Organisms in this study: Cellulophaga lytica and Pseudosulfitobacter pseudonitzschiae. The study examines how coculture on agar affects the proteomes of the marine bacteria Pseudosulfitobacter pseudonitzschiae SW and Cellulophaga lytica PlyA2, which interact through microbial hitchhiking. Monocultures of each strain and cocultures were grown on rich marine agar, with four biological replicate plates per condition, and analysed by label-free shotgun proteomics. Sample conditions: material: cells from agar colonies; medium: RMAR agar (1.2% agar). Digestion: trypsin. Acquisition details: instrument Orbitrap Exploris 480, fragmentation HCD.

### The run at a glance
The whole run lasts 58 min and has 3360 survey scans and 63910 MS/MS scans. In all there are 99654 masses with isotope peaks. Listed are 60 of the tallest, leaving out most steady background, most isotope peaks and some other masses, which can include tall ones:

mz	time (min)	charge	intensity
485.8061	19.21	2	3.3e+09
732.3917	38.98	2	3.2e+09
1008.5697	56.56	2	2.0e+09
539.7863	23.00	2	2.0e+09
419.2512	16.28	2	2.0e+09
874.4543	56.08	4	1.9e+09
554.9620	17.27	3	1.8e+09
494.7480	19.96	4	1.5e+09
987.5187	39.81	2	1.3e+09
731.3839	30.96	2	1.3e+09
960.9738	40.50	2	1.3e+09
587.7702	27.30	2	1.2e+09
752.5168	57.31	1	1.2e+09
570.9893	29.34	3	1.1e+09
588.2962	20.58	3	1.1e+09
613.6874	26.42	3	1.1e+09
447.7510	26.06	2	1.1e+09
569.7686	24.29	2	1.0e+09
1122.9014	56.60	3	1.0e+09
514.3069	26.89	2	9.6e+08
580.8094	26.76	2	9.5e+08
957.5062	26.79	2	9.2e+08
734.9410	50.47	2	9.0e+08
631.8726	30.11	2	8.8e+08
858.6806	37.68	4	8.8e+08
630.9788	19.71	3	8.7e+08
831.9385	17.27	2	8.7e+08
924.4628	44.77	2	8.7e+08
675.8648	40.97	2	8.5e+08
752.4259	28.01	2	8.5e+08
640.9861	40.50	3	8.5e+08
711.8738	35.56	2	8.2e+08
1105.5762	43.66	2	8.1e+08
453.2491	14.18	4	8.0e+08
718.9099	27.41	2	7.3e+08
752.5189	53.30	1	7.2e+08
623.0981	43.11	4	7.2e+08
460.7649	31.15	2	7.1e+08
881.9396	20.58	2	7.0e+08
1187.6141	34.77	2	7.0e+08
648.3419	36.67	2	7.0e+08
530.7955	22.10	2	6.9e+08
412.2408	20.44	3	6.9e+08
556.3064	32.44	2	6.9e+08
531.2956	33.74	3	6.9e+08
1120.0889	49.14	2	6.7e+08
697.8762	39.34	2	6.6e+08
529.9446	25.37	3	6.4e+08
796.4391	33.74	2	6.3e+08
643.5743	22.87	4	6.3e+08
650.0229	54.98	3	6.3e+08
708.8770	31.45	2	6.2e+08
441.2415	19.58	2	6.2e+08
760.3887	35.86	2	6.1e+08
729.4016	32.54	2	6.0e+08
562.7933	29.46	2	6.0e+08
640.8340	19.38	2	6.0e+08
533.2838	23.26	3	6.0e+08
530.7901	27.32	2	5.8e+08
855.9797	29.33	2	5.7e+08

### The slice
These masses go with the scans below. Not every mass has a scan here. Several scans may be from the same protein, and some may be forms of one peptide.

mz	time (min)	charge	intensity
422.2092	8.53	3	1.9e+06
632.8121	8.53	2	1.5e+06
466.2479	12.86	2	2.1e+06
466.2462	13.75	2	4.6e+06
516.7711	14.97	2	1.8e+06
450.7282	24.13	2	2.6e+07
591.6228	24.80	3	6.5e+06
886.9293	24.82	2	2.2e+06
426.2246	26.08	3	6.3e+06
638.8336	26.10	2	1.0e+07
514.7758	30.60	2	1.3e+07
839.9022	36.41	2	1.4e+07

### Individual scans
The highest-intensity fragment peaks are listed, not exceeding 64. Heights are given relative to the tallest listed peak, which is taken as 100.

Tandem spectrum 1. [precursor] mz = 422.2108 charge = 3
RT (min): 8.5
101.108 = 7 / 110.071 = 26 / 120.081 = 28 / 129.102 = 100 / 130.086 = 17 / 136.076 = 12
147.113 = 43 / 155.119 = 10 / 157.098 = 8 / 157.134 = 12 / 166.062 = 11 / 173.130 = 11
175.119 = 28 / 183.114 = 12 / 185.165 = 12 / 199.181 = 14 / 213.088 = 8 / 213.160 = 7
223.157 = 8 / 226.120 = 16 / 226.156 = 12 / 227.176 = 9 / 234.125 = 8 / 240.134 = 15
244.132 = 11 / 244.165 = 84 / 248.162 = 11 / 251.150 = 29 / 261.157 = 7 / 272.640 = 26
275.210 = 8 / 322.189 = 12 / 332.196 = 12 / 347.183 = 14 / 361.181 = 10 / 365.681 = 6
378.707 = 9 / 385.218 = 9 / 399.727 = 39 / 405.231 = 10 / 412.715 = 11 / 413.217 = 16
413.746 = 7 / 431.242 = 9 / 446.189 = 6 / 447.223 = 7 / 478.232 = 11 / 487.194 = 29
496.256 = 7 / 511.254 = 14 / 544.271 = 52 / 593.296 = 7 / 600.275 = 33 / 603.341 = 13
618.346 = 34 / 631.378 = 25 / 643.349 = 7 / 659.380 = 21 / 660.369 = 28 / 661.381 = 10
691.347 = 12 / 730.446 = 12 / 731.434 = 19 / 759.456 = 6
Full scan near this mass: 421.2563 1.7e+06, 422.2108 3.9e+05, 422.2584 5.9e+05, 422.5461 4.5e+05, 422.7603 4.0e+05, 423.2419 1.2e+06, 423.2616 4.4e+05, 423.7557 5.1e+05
Fragment annotation: [(147.11, "y1"), (261.16, "y2"), (332.20, "y3"), (447.22, "y4"), (544.27, "y5"), (272.64, "y5^2"), (691.35, "y6"), (511.25, "y9^2"), (244.13, "b2"), (446.19, "b4"), (361.18, "b6^2"), (129.10, "y1-H2O"), (130.09, "y1-NH3"), (226.12, "b2-H2O"), (478.23, "int(SDKF)"), (101.11, "immonium K"), (120.08, "immonium F")]
Possible sequences:
- DKSDKFPDANK, probability 99%
From: TonB-dependent receptor plug (Celly_2352, F0RGW7)

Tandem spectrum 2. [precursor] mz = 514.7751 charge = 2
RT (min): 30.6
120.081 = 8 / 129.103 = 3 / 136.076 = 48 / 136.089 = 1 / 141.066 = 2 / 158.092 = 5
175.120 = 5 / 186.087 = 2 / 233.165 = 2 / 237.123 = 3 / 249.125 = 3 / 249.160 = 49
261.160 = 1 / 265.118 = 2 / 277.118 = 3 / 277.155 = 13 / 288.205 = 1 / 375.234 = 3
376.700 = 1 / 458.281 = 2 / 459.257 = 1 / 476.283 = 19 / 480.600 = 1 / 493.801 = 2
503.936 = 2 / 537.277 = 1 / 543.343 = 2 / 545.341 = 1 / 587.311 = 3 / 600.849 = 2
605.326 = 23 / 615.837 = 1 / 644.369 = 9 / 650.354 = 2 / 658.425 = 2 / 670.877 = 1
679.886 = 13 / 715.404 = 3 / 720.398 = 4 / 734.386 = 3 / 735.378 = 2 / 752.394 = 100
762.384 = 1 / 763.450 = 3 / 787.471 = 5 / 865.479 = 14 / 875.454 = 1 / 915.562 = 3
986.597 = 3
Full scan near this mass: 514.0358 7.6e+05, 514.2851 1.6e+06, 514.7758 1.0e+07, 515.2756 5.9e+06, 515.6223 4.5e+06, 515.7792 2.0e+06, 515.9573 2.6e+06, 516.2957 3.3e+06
Fragment annotation: [(175.12, "y1"), (288.21, "y2"), (375.23, "y3"), (476.28, "y4"), (605.33, "y5"), (752.39, "y6"), (376.70, "y6^2"), (865.48, "y7"), (277.16, "b2"), (158.09, "y1-NH3"), (459.26, "y4-NH3"), (587.31, "y5-H2O"), (734.39, "y6-H2O"), (249.16, "a2"), (233.17, "int(LF-CO)"), (249.13, "int(FE-CO)"), (261.16, "int(LF)"), (277.12, "int(FE)"), (120.08, "immonium F"), (136.08, "immonium Y")]
Possible sequences:
- YLFETSIR, probability 99%
From: TonB-dependent receptor plug (Celly_2352, F0RGW7)
Further peaks fit a co-eluting peptide: NAASDVAKEIERLK (3+, m/z 515.29): b2 186.09, y4 545.34, y5 658.43, y6 787.47, y7 915.56, y8 986.60

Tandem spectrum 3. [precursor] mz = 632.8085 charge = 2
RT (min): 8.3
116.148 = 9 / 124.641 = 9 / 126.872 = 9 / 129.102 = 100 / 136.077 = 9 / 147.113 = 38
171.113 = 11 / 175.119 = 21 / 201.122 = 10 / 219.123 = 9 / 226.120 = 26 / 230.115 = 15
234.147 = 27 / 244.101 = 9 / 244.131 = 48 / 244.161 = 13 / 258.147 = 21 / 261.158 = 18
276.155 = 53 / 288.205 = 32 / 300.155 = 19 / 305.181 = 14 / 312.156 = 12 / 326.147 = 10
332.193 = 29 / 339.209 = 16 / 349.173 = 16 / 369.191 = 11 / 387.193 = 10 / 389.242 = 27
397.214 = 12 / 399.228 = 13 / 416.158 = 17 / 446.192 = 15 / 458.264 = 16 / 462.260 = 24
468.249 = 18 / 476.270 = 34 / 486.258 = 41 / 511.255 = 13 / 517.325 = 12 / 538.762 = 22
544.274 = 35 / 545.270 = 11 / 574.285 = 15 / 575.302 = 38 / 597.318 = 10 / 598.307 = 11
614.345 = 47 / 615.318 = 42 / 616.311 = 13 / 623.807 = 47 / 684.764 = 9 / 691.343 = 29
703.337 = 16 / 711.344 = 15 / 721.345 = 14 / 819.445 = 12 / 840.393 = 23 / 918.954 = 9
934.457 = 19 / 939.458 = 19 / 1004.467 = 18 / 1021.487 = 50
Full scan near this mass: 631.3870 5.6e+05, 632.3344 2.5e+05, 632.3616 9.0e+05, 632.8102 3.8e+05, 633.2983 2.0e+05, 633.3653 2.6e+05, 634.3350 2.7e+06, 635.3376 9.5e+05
The same neutral mass as scan 1, in a different charge state and at about the same time. Shared peaks include scan 1's b2, b4, y1, y2, y3, y5, y6 and y9^2.
Fragment annotation: [(147.11, "y1"), (261.16, "y2"), (332.19, "y3"), (544.27, "y5"), (691.34, "y6"), (819.45, "y7"), (934.46, "y8"), (1021.49, "y9"), (511.26, "y9^2"), (575.30, "y10^2"), (244.13, "b2"), (446.19, "b4"), (574.29, "b5"), (721.35, "b6"), (1004.47, "b9"), (129.10, "y1-H2O"), (226.12, "b2-H2O"), (703.34, "b6-H2O"), (623.81, "precursor-H2O^2")]
Possible sequences:
- DKSDKFPDANK, probability 90%
From: TonB-dependent receptor plug (Celly_2352, F0RGW7)

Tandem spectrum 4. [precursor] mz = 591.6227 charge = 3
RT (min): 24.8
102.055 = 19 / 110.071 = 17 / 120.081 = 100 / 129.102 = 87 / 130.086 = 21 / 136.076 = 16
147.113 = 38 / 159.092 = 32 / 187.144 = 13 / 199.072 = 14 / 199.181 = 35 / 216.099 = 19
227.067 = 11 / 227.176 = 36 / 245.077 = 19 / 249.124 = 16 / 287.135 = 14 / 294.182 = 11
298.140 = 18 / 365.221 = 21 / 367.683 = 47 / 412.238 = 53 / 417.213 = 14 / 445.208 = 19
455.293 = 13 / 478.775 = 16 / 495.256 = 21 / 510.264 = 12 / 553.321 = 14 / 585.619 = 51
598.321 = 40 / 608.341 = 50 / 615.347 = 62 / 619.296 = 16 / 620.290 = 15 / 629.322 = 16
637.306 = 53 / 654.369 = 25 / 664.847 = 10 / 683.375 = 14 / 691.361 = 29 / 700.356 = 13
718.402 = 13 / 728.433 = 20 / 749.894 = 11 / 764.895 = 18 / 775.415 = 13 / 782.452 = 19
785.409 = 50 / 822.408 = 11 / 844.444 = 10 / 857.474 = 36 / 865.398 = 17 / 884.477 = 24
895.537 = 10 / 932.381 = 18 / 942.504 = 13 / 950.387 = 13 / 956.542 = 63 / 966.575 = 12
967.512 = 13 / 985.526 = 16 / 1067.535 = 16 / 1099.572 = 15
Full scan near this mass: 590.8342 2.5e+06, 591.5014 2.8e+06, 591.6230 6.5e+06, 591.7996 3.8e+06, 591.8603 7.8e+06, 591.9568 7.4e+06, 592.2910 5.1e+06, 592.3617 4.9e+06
Fragment annotation: [(147.11, "y1"), (495.26, "y4"), (608.34, "y5"), (412.24, "y7^2"), (1067.54, "y9"), (598.32, "y10^2"), (691.36, "y11^2"), (764.90, "y12^2"), (510.26, "y12^3"), (822.41, "y13^2"), (245.08, "b2"), (950.39, "b7"), (129.10, "y1-H2O"), (130.09, "y1-NH3"), (227.07, "b2-H2O"), (932.38, "b7-H2O"), (102.06, "a1"), (585.62, "precursor-H2O^3"), (120.08, "immonium F"), (136.08, "immonium Y"), (159.09, "immonium W")]
Possible sequences:
- EDFWKEDSKLNYAK, probability 99%
From: TonB-dependent receptor plug (Celly_2352, F0RGW7)
Further peaks fit a co-eluting peptide: QVHGSQPMVAASANTVMTHIQR (4+, m/z 591.55): y4 553.32, b6 637.31, y5 654.37, y6 785.41, b8 865.40, y7 884.48, y8 985.53, y9 1099.57

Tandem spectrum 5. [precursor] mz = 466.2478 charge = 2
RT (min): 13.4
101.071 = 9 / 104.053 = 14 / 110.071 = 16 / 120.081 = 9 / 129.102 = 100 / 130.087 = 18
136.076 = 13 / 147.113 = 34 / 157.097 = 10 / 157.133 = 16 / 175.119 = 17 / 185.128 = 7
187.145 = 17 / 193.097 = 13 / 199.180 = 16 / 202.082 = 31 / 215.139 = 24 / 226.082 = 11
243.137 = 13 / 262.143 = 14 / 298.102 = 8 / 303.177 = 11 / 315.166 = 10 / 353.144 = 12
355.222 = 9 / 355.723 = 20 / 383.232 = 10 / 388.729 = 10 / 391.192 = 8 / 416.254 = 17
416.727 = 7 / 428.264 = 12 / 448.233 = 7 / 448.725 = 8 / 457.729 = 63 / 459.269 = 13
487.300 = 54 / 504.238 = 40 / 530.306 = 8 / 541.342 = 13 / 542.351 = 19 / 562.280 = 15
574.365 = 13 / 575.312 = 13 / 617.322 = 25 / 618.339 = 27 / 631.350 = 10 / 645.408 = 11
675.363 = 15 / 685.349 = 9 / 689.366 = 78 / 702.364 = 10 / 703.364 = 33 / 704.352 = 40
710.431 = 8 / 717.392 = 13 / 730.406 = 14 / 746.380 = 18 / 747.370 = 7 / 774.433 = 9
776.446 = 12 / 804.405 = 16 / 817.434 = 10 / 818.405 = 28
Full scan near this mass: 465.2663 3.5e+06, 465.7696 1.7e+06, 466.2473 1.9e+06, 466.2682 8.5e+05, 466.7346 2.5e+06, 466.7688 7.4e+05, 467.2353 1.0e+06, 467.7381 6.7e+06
Fragment annotation: [(147.11, "y1"), (262.14, "y2"), (504.24, "y5"), (617.32, "y6"), (730.41, "y7"), (202.08, "b2"), (315.17, "b3"), (129.10, "y1-H2O"), (130.09, "y1-NH3"), (457.73, "precursor-NH3^2")]
Possible sequences:
- SNLIGNADK, probability 75%
From: TonB-dependent receptor plug (Celly_2352, F0RGW7), if the peptide is right

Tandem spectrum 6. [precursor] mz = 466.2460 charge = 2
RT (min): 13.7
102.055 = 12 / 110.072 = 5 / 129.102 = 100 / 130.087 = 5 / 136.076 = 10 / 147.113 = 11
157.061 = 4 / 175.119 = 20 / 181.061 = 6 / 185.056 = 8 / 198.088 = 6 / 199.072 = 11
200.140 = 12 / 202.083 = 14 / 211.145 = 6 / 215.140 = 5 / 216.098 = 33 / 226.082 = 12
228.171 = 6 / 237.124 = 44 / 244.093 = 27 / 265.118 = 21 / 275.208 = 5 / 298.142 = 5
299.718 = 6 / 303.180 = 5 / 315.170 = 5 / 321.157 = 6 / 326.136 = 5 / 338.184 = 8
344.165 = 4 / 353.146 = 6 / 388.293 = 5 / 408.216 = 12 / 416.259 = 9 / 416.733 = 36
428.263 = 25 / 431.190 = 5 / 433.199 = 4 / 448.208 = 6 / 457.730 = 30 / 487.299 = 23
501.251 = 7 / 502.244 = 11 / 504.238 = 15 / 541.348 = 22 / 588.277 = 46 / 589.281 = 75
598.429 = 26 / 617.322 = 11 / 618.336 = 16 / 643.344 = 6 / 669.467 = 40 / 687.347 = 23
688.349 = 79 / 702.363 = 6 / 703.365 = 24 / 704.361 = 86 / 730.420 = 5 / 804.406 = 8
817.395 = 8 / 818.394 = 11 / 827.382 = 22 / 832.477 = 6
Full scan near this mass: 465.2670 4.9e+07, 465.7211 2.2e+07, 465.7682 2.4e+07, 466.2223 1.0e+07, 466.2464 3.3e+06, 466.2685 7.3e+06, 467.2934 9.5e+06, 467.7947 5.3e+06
Fragment annotation: [(147.11, "y1"), (504.24, "y5"), (617.32, "y6"), (730.42, "y7"), (202.08, "b2"), (315.17, "b3"), (129.10, "y1-H2O"), (130.09, "y1-NH3"), (185.06, "b2-NH3"), (298.14, "b3-NH3"), (457.73, "precursor-NH3^2")]
Possible sequences:
- SNLIGNADK, probability 70%
From: TonB-dependent receptor plug (Celly_2352, F0RGW7), if the peptide is right
Further peaks fit a co-eluting peptide: QDAMALQR (2+, m/z 466.73): y1 175.12, b2 244.09, y2 303.18, y3 416.26, y4 487.30, y5 618.34, y7 804.41

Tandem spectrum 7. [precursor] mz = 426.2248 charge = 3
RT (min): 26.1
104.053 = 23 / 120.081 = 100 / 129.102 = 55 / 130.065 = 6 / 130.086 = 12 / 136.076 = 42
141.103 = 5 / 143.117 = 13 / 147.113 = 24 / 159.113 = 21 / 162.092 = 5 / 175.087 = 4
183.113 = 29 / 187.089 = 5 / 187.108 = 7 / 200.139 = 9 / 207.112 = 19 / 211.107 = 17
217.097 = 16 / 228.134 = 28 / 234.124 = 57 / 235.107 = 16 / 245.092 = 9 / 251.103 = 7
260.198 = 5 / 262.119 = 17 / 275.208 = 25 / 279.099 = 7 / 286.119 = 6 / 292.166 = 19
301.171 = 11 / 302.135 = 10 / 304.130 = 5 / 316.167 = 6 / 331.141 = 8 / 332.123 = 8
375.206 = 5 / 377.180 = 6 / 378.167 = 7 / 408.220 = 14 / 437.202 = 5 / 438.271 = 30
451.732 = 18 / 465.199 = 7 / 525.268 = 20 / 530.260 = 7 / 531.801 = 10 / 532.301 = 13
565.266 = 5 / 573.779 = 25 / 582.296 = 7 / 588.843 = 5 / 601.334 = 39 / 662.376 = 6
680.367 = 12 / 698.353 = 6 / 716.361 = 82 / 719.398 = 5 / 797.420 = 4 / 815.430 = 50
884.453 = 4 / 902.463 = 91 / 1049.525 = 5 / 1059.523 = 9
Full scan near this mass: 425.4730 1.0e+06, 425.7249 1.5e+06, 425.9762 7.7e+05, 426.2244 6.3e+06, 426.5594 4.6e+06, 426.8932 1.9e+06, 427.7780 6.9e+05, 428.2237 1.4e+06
Fragment annotation: [(147.11, "y1"), (275.21, "y2"), (438.27, "y3"), (601.33, "y4"), (301.17, "y4^2"), (716.36, "y5"), (815.43, "y6"), (408.22, "y6^2"), (902.46, "y7"), (451.73, "y7^2"), (1049.53, "y8"), (525.27, "y8^2"), (582.30, "y9^2"), (228.13, "b2"), (375.21, "b3"), (129.10, "y1-H2O"), (130.09, "y1-NH3"), (698.35, "y5-H2O"), (797.42, "y6-H2O"), (884.45, "y7-H2O"), (573.78, "y9-NH3^2"), (211.11, "b2-NH3"), (200.14, "a2"), (159.11, "int(SV-CO)"), (187.11, "int(SV)"), (207.11, "int(FS-CO)"), (217.10, "int(FS-H2O)"), (234.12, "int(NF-CO)"), (235.11, "int(FS)"), (251.10, "int(DY-CO)"), (262.12, "int(NF)"), (279.10, "int(DY)"), (292.17, "int(YK)"), (302.14, "int(SVD)"), (378.17, "int(VDY)"), (465.20, "int(SVDY)"), (120.08, "immonium F"), (136.08, "immonium Y")]
Possible sequences:
- LNFSVDYYKK, probability 99%
From: TonB-dependent receptor plug (Celly_2352, F0RGW7)

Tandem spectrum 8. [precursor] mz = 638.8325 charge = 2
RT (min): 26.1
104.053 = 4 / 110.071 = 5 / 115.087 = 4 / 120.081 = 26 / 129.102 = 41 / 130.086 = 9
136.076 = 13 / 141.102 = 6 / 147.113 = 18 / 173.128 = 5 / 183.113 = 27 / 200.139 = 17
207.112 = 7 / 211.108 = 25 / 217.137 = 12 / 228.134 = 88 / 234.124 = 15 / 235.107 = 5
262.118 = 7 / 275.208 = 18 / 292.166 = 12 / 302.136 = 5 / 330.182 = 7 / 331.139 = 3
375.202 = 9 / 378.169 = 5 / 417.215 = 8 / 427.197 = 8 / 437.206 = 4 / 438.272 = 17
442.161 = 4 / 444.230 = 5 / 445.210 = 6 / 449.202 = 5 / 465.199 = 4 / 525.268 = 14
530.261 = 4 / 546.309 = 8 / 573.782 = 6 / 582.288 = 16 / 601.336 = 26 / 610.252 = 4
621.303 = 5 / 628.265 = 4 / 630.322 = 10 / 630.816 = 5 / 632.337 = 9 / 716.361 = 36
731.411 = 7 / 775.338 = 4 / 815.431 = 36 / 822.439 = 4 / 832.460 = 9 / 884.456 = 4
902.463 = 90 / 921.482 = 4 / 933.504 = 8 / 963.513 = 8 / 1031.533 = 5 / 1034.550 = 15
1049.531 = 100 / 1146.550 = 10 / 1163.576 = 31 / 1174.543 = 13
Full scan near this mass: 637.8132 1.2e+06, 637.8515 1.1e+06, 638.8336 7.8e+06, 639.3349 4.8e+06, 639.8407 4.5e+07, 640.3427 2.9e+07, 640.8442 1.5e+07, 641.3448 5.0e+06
Same neutral mass as scan 7, in a different charge state and at about the same time. Recurring here: scan 7's y3, y4, y5, y6, y7, y8, y8^2 and y9^2.
Fragment annotation: [(147.11, "y1"), (275.21, "y2"), (438.27, "y3"), (601.34, "y4"), (716.36, "y5"), (815.43, "y6"), (902.46, "y7"), (1049.53, "y8"), (525.27, "y8^2"), (1163.58, "y9"), (582.29, "y9^2"), (228.13, "b2"), (375.20, "b3"), (129.10, "y1-H2O"), (130.09, "y1-NH3"), (884.46, "y7-H2O"), (1146.55, "y9-NH3"), (573.78, "y9-NH3^2"), (211.11, "b2-NH3"), (445.21, "b4-NH3"), (200.14, "a2"), (630.32, "precursor-NH3^2"), (207.11, "int(FS-CO)"), (234.12, "int(NF-CO)"), (235.11, "int(FS)"), (262.12, "int(NF)"), (292.17, "int(YK)"), (302.14, "int(SVD)"), (378.17, "int(VDY)"), (442.16, "int(DYY)"), (449.20, "int(FSVD)"), (465.20, "int(SVDY)"), (120.08, "immonium F"), (136.08, "immonium Y")]
Possible sequences:
- LNFSVDYYKK, probability 99%
From: TonB-dependent receptor plug (Celly_2352, F0RGW7)

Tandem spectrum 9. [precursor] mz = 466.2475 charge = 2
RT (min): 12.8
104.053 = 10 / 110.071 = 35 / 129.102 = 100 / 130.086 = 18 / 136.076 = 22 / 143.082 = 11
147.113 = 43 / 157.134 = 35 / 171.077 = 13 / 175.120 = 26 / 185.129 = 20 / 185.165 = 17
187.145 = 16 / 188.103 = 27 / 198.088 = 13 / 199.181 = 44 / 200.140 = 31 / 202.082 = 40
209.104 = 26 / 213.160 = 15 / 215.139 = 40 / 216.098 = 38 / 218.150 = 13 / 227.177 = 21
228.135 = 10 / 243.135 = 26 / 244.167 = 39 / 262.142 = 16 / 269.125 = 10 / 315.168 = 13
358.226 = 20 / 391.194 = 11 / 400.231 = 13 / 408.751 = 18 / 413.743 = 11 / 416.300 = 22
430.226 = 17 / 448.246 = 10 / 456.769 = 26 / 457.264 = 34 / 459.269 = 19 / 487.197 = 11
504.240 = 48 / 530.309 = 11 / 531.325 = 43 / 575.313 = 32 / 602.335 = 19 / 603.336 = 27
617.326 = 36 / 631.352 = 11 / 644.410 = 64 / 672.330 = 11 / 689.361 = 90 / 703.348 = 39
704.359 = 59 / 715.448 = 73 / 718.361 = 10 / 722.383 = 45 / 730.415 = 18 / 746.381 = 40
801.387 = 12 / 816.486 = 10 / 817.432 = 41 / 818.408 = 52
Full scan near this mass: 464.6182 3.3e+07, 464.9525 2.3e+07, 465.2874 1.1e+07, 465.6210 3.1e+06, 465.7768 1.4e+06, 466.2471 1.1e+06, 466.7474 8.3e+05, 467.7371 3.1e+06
Fragment annotation: [(147.11, "y1"), (262.14, "y2"), (504.24, "y5"), (617.33, "y6"), (730.42, "y7"), (202.08, "b2"), (315.17, "b3"), (129.10, "y1-H2O"), (130.09, "y1-NH3")]
Possible sequences:
- SNLIGNADK, probability 85%
From: TonB-dependent receptor plug (Celly_2352, F0RGW7)
Further peaks fit a co-eluting peptide: NTAIDKLR (2+, m/z 465.77): y1 175.12, b2 216.10, y3 416.30, y4 531.33, y5 644.41, y6 715.45

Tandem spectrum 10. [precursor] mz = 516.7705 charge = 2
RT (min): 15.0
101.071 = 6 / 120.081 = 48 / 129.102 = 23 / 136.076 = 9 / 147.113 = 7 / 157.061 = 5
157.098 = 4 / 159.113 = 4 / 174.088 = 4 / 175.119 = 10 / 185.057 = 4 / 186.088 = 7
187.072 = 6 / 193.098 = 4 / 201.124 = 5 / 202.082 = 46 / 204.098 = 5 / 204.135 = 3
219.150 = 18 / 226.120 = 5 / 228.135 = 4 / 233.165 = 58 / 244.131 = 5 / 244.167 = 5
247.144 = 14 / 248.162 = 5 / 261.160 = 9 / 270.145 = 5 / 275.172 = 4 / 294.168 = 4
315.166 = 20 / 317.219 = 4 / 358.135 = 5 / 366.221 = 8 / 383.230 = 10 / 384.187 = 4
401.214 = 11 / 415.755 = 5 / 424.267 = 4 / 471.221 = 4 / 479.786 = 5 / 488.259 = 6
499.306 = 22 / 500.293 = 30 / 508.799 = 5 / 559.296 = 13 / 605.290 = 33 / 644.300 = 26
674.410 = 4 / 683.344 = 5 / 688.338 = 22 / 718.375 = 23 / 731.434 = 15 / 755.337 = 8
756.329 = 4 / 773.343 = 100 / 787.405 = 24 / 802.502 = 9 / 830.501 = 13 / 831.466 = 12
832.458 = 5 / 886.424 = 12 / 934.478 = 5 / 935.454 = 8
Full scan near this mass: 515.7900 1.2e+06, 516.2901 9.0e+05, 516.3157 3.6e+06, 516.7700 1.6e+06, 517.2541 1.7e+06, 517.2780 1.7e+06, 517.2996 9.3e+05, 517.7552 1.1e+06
Against scan 9, the neutral mass is about 101.05 Da heavier. Recurring here: that scan's b2 and b3. Shifted by that mass: scan 9's y1 to 248.16 (y2 here), y5 to 605.29 (y6 here), y6 to 718.38 (y7 here), y7 to 831.47 (y8 here).
Fragment annotation: [(248.16, "y2"), (605.29, "y6"), (718.38, "y7"), (831.47, "y8"), (202.08, "b2"), (315.17, "b3"), (185.06, "b2-NH3"), (174.09, "a2")]
Possible sequences:
- SNLIGNADKT, probability 65%
From: TonB-dependent receptor plug (Celly_2352, F0RGW7), if the peptide is right

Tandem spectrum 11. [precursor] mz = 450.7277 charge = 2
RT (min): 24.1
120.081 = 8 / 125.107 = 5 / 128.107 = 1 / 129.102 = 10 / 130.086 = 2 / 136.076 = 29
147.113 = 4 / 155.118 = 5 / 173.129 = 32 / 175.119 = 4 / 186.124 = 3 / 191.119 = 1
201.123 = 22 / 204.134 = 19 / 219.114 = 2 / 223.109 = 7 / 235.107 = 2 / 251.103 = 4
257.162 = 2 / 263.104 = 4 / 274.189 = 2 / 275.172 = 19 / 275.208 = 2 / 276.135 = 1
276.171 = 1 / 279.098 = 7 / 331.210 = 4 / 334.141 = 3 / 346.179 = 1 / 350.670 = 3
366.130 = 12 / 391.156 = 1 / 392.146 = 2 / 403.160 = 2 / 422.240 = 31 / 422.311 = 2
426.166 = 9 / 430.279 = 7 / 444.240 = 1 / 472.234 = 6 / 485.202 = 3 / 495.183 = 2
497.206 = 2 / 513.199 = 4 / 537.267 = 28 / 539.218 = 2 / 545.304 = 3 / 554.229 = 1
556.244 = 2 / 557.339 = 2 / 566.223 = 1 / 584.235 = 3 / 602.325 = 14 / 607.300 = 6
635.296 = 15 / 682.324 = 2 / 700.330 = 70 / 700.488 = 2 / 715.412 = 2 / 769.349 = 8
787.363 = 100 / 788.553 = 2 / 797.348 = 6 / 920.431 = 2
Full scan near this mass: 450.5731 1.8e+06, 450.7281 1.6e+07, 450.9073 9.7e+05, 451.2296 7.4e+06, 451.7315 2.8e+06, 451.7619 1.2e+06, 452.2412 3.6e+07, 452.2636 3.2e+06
Fragment annotation: [(147.11, "y1"), (204.13, "y2"), (275.17, "y3"), (422.24, "y4"), (537.27, "y5"), (700.33, "y6"), (350.67, "y6^2"), (787.36, "y7"), (201.12, "b2"), (129.10, "y1-H2O"), (130.09, "y1-NH3"), (186.12, "y2-H2O"), (257.16, "y3-H2O"), (682.32, "y6-H2O"), (769.35, "y7-H2O"), (346.18, "b3-H2O"), (173.13, "a2"), (191.12, "int(FA-CO)"), (219.11, "int(FA)"), (223.11, "int(SY-CO)"), (235.11, "int(DF-CO)"), (251.10, "int(SY)"), (263.10, "int(DF)"), (276.14, "int(FAG)"), (279.10, "int(YD)"), (334.14, "int(DFA)"), (366.13, "int(SYD)"), (426.17, "int(YDF)"), (497.21, "int(YDFA)"), (513.20, "int(SYDF)"), (120.08, "immonium F"), (136.08, "immonium Y")]
Possible sequences:
- LSYDFAGK, probability 99%
From: TonB-dependent receptor plug (Celly_2352, F0RGW7)

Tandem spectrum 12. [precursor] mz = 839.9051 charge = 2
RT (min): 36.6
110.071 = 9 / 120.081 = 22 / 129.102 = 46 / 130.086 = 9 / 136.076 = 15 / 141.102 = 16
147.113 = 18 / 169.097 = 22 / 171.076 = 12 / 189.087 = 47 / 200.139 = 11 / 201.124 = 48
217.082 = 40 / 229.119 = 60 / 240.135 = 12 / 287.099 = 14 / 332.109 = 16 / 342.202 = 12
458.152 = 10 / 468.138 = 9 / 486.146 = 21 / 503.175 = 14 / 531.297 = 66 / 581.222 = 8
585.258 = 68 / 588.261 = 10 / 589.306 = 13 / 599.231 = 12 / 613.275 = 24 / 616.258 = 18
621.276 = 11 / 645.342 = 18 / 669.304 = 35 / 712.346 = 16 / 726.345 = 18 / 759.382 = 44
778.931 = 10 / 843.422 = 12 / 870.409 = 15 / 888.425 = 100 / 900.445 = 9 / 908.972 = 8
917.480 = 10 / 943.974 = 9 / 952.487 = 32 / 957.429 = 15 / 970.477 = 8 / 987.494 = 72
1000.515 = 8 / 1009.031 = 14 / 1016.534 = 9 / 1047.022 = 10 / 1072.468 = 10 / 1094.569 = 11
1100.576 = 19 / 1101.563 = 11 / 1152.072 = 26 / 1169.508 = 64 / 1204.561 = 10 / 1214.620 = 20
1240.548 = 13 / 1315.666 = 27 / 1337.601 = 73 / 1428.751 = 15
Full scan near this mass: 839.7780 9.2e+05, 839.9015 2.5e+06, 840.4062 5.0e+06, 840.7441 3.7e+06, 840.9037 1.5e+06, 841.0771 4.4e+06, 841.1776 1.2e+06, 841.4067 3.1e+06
Fragment annotation: [(613.28, "y5"), (712.35, "y6"), (957.43, "y8"), (1169.51, "y10"), (585.26, "y10^2"), (1240.55, "y11"), (1337.60, "y12"), (669.30, "y12^2"), (229.12, "b2"), (342.20, "b3"), (201.12, "a2"), (136.08, "immonium Y")]
Possible sequences:
- DILPAPDNMVSMYGR, probability 99%
From: TonB-dependent receptor plug (Celly_2352, F0RGW7)

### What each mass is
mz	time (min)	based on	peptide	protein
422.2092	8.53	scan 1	DKSDKFPDANK	TonB-dependent receptor plug (F0RGW7)
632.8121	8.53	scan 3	DKSDKFPDANK	TonB-dependent receptor plug (F0RGW7)
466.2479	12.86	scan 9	SNLIGNADK	TonB-dependent receptor plug (F0RGW7)
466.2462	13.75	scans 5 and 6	SNLIGNADK (uncertain)	TonB-dependent receptor plug (F0RGW7), if the peptide is right
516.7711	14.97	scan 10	SNLIGNADKT (uncertain)	TonB-dependent receptor plug (F0RGW7), if the peptide is right
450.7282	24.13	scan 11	LSYDFAGK	TonB-dependent receptor plug (F0RGW7)
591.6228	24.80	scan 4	EDFWKEDSKLNYAK	TonB-dependent receptor plug (F0RGW7)
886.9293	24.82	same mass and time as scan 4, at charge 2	EDFWKEDSKLNYAK	TonB-dependent receptor plug (F0RGW7)
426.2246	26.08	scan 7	LNFSVDYYKK	TonB-dependent receptor plug (F0RGW7)
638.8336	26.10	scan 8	LNFSVDYYKK	TonB-dependent receptor plug (F0RGW7)
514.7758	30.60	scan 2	YLFETSIR	TonB-dependent receptor plug (F0RGW7)
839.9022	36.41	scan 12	DILPAPDNMVSMYGR	TonB-dependent receptor plug (F0RGW7)

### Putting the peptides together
- Scans 1, 2, 3, 4, 7, 8, 9, 11 and 12: 7 peptides of TonB-dependent receptor plug (Celly_2352, F0RGW7). These scans cover residues 562-592, 594-604, 620-633, 645-653 and 704-713 of its 1010 residues. Scans 5, 6 and 10 may belong here too.